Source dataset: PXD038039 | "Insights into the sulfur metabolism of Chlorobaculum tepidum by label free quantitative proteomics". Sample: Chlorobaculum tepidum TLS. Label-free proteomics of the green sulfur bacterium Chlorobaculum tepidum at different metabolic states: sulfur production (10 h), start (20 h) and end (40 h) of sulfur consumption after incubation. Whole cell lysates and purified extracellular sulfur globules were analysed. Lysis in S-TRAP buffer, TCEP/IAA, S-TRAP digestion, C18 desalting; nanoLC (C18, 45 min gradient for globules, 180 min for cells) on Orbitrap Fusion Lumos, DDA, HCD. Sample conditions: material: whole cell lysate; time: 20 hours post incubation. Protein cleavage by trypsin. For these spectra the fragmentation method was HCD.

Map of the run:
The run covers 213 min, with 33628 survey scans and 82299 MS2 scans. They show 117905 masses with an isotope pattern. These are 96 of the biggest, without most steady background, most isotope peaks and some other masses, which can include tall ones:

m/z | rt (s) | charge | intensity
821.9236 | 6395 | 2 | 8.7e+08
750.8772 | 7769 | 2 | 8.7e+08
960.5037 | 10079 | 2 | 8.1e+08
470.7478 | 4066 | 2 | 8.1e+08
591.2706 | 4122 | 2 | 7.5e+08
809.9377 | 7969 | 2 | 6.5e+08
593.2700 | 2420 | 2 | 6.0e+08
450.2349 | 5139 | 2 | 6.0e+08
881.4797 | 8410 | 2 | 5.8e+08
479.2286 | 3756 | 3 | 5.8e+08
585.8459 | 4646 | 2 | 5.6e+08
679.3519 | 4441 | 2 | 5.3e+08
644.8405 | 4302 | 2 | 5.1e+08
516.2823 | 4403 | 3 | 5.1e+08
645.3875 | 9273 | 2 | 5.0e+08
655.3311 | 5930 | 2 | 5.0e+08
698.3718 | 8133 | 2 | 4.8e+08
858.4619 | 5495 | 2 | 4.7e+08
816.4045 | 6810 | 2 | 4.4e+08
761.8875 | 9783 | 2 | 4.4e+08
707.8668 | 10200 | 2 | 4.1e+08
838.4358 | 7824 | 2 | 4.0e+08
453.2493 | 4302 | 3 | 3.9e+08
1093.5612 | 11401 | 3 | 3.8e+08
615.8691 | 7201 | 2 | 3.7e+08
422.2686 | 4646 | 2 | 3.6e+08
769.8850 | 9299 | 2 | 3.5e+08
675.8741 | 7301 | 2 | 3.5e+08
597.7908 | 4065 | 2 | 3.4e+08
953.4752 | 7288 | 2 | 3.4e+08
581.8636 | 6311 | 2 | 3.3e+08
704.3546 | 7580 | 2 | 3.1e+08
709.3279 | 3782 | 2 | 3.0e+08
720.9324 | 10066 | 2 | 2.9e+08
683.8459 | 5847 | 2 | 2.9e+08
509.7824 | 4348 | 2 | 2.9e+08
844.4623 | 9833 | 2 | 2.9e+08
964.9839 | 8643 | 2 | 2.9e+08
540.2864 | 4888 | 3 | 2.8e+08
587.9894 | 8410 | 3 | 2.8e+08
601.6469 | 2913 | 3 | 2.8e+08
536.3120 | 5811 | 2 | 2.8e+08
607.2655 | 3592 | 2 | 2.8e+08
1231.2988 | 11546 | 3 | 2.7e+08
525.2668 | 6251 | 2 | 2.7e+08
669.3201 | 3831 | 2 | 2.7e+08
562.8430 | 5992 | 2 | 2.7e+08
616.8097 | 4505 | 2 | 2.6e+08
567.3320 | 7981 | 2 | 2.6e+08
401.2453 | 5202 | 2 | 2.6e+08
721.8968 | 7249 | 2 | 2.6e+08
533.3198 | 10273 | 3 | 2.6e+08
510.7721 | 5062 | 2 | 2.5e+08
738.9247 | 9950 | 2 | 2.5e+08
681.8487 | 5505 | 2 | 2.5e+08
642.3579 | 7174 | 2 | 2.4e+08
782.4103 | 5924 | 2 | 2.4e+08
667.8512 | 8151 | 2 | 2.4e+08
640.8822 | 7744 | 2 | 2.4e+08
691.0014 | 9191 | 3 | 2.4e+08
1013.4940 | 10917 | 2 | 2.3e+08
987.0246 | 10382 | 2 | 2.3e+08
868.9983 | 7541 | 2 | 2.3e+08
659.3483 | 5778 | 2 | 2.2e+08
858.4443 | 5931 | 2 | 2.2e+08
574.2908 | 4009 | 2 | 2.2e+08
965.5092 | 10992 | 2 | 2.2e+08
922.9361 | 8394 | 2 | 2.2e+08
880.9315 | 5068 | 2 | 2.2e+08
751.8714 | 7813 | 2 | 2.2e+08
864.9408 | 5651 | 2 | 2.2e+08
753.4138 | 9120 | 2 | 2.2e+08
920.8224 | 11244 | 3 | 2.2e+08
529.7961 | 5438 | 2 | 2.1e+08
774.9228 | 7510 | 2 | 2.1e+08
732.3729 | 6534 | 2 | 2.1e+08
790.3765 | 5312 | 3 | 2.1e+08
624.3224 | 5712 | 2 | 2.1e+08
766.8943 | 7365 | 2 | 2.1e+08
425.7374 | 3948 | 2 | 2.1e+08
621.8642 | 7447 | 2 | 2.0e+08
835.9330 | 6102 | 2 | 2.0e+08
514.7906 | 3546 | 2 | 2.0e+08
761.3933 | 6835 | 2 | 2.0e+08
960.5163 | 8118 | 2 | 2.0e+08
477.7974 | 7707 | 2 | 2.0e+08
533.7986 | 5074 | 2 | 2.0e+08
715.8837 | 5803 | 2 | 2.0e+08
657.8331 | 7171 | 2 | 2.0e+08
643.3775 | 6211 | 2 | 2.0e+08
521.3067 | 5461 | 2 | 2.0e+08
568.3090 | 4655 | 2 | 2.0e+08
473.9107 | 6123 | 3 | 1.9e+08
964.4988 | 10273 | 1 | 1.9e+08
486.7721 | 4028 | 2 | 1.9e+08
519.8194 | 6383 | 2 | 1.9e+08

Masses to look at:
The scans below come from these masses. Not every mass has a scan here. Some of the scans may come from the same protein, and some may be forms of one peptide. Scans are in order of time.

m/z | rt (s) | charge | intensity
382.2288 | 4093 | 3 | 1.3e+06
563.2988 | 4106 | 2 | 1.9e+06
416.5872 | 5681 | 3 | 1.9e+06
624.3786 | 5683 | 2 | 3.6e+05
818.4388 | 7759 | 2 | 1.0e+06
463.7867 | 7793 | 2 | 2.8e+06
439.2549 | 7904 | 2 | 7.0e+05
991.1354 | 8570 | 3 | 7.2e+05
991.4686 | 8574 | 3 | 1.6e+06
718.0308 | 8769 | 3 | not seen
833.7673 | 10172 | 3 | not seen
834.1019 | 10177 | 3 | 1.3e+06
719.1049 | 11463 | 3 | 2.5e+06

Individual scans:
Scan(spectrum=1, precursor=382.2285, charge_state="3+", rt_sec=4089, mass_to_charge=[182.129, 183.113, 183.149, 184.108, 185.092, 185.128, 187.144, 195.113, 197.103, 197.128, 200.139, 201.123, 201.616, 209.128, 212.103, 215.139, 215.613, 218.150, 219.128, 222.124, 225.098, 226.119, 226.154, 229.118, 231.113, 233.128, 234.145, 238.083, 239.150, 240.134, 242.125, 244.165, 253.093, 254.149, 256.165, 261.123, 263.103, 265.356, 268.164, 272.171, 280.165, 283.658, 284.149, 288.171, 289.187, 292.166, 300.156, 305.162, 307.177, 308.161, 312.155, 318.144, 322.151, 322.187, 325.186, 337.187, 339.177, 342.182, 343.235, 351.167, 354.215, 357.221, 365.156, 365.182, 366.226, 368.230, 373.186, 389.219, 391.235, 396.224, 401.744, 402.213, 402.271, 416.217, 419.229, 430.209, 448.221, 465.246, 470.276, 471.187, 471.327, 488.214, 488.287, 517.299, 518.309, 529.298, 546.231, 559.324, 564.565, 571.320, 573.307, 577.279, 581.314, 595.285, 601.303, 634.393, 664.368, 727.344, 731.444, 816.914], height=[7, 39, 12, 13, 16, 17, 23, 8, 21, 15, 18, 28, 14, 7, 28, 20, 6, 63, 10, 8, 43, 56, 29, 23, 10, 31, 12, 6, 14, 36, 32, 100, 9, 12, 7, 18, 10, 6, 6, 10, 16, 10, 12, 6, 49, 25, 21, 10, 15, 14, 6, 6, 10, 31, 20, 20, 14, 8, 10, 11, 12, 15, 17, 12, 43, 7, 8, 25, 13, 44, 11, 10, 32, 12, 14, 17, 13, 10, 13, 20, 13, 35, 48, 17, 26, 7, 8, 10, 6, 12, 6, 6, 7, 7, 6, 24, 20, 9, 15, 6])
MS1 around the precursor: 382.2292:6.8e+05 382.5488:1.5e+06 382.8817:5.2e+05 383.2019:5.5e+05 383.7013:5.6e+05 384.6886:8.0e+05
Assignments: 244.165 y2 +PK, 343.235 y3 +V, 471.327 y4 +K, 634.393 y5 +Y, 731.444 y6 +P, 366.226 y6(2+), 401.744 y7(2+) +A, 268.164 y7(3+), 226.154 y2-18, 212.103 b2-18, 325.186 b3-18, 396.224 b4-18
Proposed peptide: QTLAPYKVPK (99%)

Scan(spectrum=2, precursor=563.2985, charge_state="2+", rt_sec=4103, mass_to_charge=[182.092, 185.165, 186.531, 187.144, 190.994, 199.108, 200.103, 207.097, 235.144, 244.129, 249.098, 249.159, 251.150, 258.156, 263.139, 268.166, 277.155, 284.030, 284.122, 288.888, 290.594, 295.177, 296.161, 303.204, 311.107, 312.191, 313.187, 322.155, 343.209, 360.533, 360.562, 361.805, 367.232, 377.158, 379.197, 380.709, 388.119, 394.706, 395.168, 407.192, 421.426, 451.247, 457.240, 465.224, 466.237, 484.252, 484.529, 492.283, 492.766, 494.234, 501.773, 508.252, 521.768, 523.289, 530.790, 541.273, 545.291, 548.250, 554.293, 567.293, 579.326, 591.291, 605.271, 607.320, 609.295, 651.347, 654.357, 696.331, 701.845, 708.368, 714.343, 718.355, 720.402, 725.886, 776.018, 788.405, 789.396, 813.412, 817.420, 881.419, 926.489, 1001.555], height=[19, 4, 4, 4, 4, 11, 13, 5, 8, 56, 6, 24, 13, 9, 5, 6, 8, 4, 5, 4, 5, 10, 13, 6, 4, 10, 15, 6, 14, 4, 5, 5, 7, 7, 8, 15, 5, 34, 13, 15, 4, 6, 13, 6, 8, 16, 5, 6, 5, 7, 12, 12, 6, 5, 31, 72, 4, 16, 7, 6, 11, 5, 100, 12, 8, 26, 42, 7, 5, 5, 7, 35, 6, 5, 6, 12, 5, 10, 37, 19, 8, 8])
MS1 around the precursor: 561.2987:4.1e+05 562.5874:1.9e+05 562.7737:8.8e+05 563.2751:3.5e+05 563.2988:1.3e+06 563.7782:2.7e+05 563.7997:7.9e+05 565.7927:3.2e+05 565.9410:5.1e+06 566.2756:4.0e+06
Assignments: 207.097 y2 +TS, 457.240 y4 +HL, 714.343 y6 +EQ, 813.412 y7 +V, 926.489 y8 +L, 200.103 b2 +QA, 313.187 b3 +L, 567.293 y5-18, 696.331 y6-18, 182.092 b2-18, 295.177 b3-18, 296.161 b3-17, 523.289 b5-18, 651.347 b6-18, 788.405 b7-18, 789.396 b7-17, 394.706 b7-18(2+), 451.247 b8-18(2+), 501.773 b9-18(2+), 554.293 parent-18(2+), 377.158 internal EQH-18, 395.168 internal EQH, 494.234 internal VEQH, 508.252 internal EQHL
Proposed peptide: QALVEQHLTS (99%)
Probable co-eluting peptide: SGVYLGPEM[Oxidation]R (2+, m/z 562.77): 244.129 b3, 322.155 y2, 407.192 b4, 548.250 y4, 605.271 y5, 718.355 y6, 881.419 y7

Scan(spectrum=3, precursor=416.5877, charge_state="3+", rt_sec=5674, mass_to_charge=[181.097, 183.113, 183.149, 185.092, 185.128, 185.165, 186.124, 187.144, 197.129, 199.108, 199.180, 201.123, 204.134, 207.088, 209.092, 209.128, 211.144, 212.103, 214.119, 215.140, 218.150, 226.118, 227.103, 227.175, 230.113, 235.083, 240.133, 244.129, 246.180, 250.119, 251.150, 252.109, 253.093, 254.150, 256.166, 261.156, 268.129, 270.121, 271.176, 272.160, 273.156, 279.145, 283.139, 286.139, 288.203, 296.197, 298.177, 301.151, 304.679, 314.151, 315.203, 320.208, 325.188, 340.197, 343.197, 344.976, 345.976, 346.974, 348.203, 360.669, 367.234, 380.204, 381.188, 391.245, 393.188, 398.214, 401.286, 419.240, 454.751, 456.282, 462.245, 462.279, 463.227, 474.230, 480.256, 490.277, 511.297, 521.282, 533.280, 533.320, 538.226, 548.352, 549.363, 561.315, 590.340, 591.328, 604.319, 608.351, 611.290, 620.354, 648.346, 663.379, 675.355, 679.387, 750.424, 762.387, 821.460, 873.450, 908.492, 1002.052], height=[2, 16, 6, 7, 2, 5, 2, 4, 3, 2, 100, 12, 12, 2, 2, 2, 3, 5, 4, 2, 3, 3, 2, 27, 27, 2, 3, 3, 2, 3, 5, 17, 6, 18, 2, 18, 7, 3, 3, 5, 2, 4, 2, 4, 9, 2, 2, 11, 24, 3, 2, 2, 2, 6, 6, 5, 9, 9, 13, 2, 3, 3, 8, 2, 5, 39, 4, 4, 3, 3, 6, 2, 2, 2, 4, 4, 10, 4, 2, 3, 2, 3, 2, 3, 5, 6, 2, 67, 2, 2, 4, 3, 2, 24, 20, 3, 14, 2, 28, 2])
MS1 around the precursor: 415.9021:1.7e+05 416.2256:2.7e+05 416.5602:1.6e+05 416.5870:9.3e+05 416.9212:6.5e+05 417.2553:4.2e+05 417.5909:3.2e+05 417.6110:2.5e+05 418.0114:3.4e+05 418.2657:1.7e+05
Assignments: 261.156 y2 +NK, 398.214 y3 +H, 511.297 y4 +L, 608.351 y5 +P, 304.679 y5(2+), 679.387 y6 +A, 340.197 y6(2+), 750.424 y7 +A, 821.460 y8 +A, 908.492 y9 +S, 454.751 y9(2+), 227.175 b2 +LI, 244.129 y2-17, 380.204 y3-18, 381.188 y3-17, 591.328 y5-17, 199.180 a2, 183.113 internal IS-18, 183.149 internal PL-28, 201.123 internal IS, 211.144 internal PL, 212.103 internal SAA-18, 214.119 internal AAA, 230.113 internal SAA, 240.133 internal AAP, 251.150 internal LH, 252.109 internal HN, 254.150 internal ISA-18, 272.160 internal ISA, 301.151 internal SAAA, 343.197 internal ISAA, 348.203 internal PLH, 419.240 internal APLH, 462.245 internal PLHN
Proposed peptide: LIISAAAPLHNK (99%)

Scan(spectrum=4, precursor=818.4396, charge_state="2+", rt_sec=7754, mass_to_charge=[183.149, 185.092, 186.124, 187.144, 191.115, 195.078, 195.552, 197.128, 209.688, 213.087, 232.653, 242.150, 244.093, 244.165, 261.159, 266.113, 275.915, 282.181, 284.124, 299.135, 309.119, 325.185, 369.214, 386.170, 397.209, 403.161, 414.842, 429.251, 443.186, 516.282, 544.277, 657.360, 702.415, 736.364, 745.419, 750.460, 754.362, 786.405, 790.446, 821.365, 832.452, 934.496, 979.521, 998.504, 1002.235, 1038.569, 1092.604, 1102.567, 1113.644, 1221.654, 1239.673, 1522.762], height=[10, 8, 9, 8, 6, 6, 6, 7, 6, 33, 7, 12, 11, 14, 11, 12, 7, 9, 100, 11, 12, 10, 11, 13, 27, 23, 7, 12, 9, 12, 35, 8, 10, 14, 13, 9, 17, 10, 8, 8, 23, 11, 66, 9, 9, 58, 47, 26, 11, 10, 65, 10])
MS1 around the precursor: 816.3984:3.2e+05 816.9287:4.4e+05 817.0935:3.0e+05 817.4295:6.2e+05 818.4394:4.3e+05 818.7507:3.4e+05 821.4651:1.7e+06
Assignments: 244.165 y2 +PK, 745.419 y8, 832.452 y9 +S, 979.521 y10 +F, 1092.604 y11 +I, 1239.673 y12 +F, 213.087 b2 +DP, 284.124 b3 +A, 397.209 b4 +L, 544.277 b5 +F, 657.360 b6 +I, 1221.654 y12-18, 195.078 b2-18, 266.113 b3-18, 185.092 a2, 369.214 a4, 516.282 a5, 186.124 internal GK, 261.159 internal LF, 282.181 internal PAL, 429.251 internal PALF
Proposed peptide: DPALFIFSGGTTGKPK (99%)

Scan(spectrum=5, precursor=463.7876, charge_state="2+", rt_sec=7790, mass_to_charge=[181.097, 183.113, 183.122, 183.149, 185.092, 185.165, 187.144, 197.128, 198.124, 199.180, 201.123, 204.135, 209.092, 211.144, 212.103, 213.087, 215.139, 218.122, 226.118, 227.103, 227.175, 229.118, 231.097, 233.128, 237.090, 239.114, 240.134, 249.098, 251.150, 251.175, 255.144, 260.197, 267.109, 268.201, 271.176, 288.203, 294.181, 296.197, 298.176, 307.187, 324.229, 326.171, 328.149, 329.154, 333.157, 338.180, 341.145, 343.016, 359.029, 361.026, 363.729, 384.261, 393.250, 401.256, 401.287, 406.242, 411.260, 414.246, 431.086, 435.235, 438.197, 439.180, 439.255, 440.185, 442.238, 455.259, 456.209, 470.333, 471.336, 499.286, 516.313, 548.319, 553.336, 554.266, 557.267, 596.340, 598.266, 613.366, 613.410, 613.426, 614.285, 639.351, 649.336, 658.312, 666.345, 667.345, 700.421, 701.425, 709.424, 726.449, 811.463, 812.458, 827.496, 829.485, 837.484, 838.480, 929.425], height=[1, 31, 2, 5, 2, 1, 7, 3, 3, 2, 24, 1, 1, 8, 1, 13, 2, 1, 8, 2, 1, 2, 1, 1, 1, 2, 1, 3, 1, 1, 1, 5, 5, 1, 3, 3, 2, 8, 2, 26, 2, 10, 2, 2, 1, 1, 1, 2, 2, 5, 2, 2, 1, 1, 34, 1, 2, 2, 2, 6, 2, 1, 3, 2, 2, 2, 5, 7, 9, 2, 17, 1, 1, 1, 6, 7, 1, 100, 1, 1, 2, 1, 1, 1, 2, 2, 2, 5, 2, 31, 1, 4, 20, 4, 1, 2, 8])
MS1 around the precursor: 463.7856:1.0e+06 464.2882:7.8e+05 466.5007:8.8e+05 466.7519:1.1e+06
Assignments: 288.203 y2 +LR, 401.287 y3 +I, 516.313 y4 +D, 613.366 y5 +P, 307.187 y5(2+), 726.449 y6 +L, 363.729 y6(2+), 827.496 y7 +T, 201.123 b2 +VT, 411.260 b4 +LP, 271.176 y2-17, 384.261 y3-17, 499.286 y4-17, 596.340 y5-17, 709.424 y6-17, 183.113 b2-18, 296.197 b3-18, 393.250 b4-18, 183.149 internal LP-28, 185.092 internal PD-28, 187.144 internal TL-28, 197.128 internal TL-18, 199.180 internal IL-28, 211.144 internal LP, 213.087 internal PD, 215.139 internal TL, 227.175 internal IL, 229.118 internal DI, 326.171 internal LPD, 439.255 internal LPDI
Proposed peptide: VTLPDILR (99%)

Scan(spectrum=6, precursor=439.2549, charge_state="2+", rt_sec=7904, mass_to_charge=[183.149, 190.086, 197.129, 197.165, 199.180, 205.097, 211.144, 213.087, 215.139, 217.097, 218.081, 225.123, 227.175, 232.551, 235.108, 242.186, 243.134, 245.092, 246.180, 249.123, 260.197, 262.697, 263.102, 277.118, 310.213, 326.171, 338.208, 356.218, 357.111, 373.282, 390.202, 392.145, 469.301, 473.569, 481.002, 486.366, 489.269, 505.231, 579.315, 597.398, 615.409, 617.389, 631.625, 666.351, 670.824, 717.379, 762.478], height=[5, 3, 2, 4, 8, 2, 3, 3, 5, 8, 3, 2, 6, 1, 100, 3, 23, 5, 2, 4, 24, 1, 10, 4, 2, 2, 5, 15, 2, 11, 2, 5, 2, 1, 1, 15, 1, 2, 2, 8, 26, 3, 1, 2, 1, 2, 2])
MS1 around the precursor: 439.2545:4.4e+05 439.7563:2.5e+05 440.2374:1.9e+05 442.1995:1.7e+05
Assignments: 260.197 y2 +IK, 373.282 y3 +L, 486.366 y4 +L, 615.409 y5 +E, 762.478 y6 +F, 263.102 b2 +DF, 392.145 b3 +E, 505.231 b4 +L, 242.186 y2-18, 597.398 y5-18, 245.092 b2-18, 235.108 a2, 199.180 internal LL-28, 215.139 internal EL-28, 225.123 internal EL-18, 227.175 internal LL, 243.134 internal EL, 249.123 internal FE-28, 277.118 internal FE, 338.208 internal ELL-18, 356.218 internal ELL, 390.202 internal FEL, 469.301 internal ELLI
Proposed peptide: DFELLIK (99%)

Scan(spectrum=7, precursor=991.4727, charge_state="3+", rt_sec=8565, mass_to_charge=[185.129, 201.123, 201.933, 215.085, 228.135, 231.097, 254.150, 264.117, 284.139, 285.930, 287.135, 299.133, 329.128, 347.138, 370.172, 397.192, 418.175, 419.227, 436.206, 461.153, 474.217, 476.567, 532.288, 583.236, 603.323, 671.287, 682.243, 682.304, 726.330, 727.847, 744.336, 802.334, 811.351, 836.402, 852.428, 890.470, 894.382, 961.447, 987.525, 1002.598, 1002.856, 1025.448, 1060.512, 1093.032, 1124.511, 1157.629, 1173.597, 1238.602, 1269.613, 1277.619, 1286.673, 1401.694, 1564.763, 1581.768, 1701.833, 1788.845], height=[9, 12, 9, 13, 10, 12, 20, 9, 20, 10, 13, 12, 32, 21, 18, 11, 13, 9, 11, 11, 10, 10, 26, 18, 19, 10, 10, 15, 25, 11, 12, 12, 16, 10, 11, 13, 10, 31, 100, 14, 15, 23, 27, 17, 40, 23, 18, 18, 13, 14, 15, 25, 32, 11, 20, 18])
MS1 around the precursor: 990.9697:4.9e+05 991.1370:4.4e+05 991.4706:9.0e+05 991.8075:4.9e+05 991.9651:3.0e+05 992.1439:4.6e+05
Assignments: 532.288 y4, 603.323 y5 +A, 890.470 y8 +SSL, 987.525 y9 +P, 1157.629 y11 +GI, 1286.673 y12 +E, 1401.694 y13 +D, 1564.763 y14 +Y, 1701.833 y15 +H, 1788.845 y16 +S, 1093.032 y19(2+) +PWL, 1277.619 y23(2+), 347.138 b3 +MTN, 418.175 b4 +A, 215.085 b2-18, 329.128 b3-18, 185.129 internal LA, 201.123 internal LS, 284.139 internal PW, 287.135 internal TNA, 299.133 internal PSN, 370.172 internal NAPS
Proposed peptide: MTNAPSNAPWLSHYDEGIPSSLAPYPR at M+1 (99%)

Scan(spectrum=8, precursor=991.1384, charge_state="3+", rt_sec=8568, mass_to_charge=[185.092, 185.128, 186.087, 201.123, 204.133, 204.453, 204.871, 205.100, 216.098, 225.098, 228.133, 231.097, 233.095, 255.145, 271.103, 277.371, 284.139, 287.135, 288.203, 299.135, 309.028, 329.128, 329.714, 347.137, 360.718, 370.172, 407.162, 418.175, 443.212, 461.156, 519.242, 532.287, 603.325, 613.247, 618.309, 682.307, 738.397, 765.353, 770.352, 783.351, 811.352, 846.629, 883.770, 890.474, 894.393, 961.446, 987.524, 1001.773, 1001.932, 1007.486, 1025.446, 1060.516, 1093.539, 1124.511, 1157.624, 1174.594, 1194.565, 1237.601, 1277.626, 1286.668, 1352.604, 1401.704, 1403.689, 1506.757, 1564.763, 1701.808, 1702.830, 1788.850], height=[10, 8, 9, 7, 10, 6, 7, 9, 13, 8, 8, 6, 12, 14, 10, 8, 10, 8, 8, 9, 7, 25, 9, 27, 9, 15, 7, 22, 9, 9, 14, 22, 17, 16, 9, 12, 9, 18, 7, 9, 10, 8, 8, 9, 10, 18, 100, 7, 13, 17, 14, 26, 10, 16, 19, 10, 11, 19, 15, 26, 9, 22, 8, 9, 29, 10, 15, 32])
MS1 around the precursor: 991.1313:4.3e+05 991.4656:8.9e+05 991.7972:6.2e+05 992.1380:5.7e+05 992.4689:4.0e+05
Assignments: 532.287 y4, 603.325 y5 +A, 890.474 y8 +SSL, 987.524 y9 +P, 1157.624 y11 +GI, 1286.668 y12 +E, 1401.704 y13 +D, 1564.763 y14 +Y, 1701.808 y15 +H, 1788.850 y16 +S, 1277.626 y23(2+), 233.095 b2 +MT, 347.137 b3 +N, 418.175 b4 +A, 255.145 y2-17, 329.128 b3-18, 205.100 a2, 185.092 internal PS, 185.128 internal LA, 186.087 internal NA, 201.123 internal LS, 216.098 internal TN, 225.098 internal SH, 284.139 internal PW, 287.135 internal TNA, 299.135 internal PSN, 370.172 internal NAPS
Proposed peptide: MTNAPSNAPWLSHYDEGIPSSLAPYPR (99%)
Probable co-eluting peptide: GLTEDDLLVDVEVM[Oxidation]DSSK (2+, m/z 990.97): 682.307 y6, 811.352 y7, 1025.446 y9, 1124.511 y10, 1237.601 y11

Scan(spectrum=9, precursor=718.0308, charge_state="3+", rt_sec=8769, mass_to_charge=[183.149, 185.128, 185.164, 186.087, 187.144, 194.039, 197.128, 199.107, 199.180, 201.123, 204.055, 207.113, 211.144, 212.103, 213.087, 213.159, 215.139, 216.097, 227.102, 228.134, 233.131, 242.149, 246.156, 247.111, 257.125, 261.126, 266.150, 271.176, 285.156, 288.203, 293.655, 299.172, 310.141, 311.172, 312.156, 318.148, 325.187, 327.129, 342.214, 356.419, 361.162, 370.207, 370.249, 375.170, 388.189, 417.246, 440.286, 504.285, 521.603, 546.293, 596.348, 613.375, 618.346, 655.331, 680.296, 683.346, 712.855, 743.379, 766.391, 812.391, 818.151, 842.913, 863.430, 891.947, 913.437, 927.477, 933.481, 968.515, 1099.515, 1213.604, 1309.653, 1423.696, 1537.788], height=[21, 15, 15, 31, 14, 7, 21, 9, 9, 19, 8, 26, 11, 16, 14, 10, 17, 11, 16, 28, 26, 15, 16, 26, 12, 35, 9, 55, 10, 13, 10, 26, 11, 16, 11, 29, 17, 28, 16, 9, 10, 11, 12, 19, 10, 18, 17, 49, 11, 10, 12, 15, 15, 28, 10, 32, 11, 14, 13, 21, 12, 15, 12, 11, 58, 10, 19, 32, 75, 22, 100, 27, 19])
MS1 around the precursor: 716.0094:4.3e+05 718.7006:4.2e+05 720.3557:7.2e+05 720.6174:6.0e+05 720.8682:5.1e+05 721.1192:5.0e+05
Assignments: 417.246 y3 +LER, 546.293 y4 +E, 683.346 y5 +H, 812.391 y6 +E, 913.437 y7 +T, 1099.515 y8 +W, 1309.653 y10 +PL, 655.331 y10(2+), 1423.696 y11 +N, 891.947 y14(2+) +VM[Oxidation]L, 186.087 b3 +AGG, 299.172 b4 +I, 370.207 b5 +A, 271.176 a4, 342.214 a5, 228.134 internal GGI, 242.149 internal GIA, 318.148 internal AVM[Oxidation], 325.187 internal LNP, 375.170 internal M[Oxidation]LN
Proposed peptide: AGGIAVM[Oxidation]LNPLWTEHELER (99%)

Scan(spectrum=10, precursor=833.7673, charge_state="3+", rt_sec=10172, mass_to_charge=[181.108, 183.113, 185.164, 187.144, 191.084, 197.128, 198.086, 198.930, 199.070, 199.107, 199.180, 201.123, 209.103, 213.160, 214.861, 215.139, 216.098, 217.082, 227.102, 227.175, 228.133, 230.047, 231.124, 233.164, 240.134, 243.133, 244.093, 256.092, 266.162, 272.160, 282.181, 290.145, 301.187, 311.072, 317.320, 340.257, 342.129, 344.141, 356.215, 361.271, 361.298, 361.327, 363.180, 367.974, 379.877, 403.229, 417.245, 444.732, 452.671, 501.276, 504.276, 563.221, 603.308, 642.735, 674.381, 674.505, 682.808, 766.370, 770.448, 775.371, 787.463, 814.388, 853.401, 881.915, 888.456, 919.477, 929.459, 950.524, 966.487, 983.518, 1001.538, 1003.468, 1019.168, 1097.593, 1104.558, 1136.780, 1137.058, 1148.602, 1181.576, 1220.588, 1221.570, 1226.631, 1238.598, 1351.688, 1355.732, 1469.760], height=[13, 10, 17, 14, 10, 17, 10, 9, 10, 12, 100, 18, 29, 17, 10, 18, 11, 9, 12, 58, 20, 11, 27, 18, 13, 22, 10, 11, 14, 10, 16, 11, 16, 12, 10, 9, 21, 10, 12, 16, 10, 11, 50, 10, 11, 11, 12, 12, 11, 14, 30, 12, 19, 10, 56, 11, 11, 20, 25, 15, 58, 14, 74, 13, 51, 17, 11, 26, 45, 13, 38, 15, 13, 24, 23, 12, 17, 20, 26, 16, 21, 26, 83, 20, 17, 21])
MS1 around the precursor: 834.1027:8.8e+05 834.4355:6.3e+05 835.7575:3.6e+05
Assignments: 417.245 y3 +LER, 603.308 y5 +GE, 766.370 y6 +Y, 853.401 y7 +S, 966.487 y8 +I, 1181.576 y10 +NT, 1238.598 y11 +G, 1351.688 y12 +L, 266.162 b2 +KH, 775.371 b7, 888.456 b8 +L, 444.732 b8(2+), 1001.538 b9 +L, 501.276 b9(2+), 1148.602 b10 +F, 1220.588 y11-18, 1221.570 y11-17, 282.181 internal PAL, 342.129 internal PED
Proposed peptide: KHPEDPALLFLGNTISYGELER (99%)

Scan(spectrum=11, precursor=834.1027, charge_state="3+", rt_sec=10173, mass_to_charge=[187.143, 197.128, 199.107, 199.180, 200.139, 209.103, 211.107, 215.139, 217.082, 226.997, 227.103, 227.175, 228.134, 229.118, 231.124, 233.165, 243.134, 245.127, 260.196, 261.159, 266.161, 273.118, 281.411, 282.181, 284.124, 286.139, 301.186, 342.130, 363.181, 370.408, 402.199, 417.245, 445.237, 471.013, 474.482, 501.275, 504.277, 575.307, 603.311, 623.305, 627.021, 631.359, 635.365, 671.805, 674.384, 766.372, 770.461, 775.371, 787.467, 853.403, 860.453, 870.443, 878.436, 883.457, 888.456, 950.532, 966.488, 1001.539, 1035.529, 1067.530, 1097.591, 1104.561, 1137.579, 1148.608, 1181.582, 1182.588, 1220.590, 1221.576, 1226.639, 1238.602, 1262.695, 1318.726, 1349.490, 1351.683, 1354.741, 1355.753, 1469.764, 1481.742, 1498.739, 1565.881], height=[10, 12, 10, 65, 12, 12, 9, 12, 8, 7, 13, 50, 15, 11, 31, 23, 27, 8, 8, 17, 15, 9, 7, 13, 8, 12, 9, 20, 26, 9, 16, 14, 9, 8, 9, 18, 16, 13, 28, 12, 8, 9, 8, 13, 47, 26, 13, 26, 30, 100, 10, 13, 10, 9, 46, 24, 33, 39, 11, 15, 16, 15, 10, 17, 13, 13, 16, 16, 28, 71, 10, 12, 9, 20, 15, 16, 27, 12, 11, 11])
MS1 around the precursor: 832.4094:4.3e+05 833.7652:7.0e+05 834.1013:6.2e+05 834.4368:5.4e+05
Assignments: 417.245 y3 +LER, 603.311 y5 +GE, 766.372 y6 +Y, 853.403 y7 +S, 966.488 y8 +I, 1067.530 y9 +T, 1181.582 y10 +N, 1238.602 y11 +G, 1351.683 y12 +L, 1498.739 y13 +F, 266.161 b2 +KH, 775.371 b7, 888.456 b8 +L, 1001.539 b9 +L, 501.275 b9(2+), 1148.608 b10 +F, 1318.726 b12 +LG, 1220.590 y11-18, 1221.576 y11-17, 1481.742 y13-17, 870.443 b8-18, 273.118 internal GNT, 282.181 internal PAL, 284.124 internal DPA, 342.130 internal PED, 623.305 internal PEDPAL, 1182.588 y10 isotope
Proposed peptide: KHPEDPALLFLGNTISYGELER at M+1 (99%)

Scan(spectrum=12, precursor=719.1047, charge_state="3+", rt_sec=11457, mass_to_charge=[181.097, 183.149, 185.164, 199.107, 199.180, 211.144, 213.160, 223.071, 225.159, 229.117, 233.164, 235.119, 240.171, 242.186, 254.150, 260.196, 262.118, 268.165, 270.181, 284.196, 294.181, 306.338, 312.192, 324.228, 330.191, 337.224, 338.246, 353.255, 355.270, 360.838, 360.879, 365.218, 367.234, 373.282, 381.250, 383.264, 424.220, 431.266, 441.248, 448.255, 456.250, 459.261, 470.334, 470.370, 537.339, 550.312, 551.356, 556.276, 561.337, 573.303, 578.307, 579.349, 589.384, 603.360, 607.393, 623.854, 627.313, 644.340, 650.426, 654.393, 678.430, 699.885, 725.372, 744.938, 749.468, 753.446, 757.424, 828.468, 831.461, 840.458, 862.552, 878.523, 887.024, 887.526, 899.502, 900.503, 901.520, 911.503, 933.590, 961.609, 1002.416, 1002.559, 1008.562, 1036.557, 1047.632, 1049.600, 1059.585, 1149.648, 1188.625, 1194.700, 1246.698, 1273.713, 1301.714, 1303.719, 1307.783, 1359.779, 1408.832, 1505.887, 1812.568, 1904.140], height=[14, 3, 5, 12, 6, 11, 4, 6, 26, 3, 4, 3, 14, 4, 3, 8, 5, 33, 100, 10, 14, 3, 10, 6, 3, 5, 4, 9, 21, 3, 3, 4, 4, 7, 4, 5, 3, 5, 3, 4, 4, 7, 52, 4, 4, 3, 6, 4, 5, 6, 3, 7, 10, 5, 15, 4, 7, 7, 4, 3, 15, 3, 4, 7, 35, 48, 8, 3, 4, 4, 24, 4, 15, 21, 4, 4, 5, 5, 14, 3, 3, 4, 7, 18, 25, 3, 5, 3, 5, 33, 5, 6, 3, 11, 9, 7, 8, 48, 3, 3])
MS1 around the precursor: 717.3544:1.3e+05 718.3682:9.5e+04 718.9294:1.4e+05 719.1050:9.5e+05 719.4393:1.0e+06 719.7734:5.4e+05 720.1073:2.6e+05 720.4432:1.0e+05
Assignments: 260.196 y2 +LK, 373.282 y3 +L, 470.334 y4 +P, 607.393 y5 +H, 678.430 y6 +A, 749.468 y7 +A, 862.552 y8 +L, 933.590 y9 +A, 1047.632 y10 +N, 1194.700 y11 +F, 1307.783 y12 +L, 654.393 y12(2+), 1408.832 y13 +T, 1505.887 y14 +P, 753.446 y14(2+), 887.024 y17(2+) +PGI, 270.181 b3 +VGL, 383.264 b4 +L, 537.339 b6 +PG, 650.426 b7 +I, 961.609 b10 +PTL, 355.270 y3-18, 744.938 y14-17(2+), 242.186 a3, 181.097 internal PT-18, 183.149 internal LP-28, 199.107 internal PT, 211.144 internal LP, 235.119 internal HP, 262.118 internal FN, 268.165 internal LPG, 284.196 internal GLL, 294.181 internal IPT-18, 312.192 internal IPT, 324.228 internal LLP, 365.218 internal PGIP, 381.250 internal GLLP, 459.261 internal PTLF, 573.303 internal PTLFN, 579.349 internal PGIPTL, 644.340 internal PTLFNA, 887.526 y17(2+) isotope
Proposed peptide: VGLLPGIPTLFNALAAHPLLK (99%)

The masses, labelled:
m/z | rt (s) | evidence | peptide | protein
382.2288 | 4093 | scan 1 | QTLAPYKVPK | fadD
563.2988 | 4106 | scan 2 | QALVEQHLTS | fadD
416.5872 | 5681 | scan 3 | LIISAAAPLHNK | fadD
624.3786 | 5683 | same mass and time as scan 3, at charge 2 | LIISAAAPLHNK | fadD
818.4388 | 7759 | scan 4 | DPALFIFSGGTTGKPK | fadD
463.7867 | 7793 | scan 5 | VTLPDILR | fadD
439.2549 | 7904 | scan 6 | DFELLIK | fadD
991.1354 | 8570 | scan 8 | MTNAPSNAPWLSHYDEGIPSSLAPYPR | fadD
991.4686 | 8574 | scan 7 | MTNAPSNAPWLSHYDEGIPSSLAPYPR at M+1 | fadD
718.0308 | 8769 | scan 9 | AGGIAVM[Oxidation]LNPLWTEHELER | fadD
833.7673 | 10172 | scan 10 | KHPEDPALLFLGNTISYGELER | fadD
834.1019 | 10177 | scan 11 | KHPEDPALLFLGNTISYGELER at M+1 | fadD
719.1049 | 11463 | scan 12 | VGLLPGIPTLFNALAAHPLLK | fadD

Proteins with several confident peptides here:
- Scans 1, 2, 3, 4, 5, 6, 7, 8, 9, 10, 11 and 12: 10 peptides of Long-chain-fatty-acid--CoA ligase (fadD, Q8KGC2). These scans cover residues 1-35, 40-61, 101-119, 206-221, 286-292, 299-319, 330-341, 523-532 and 551-560 of its 560 residues.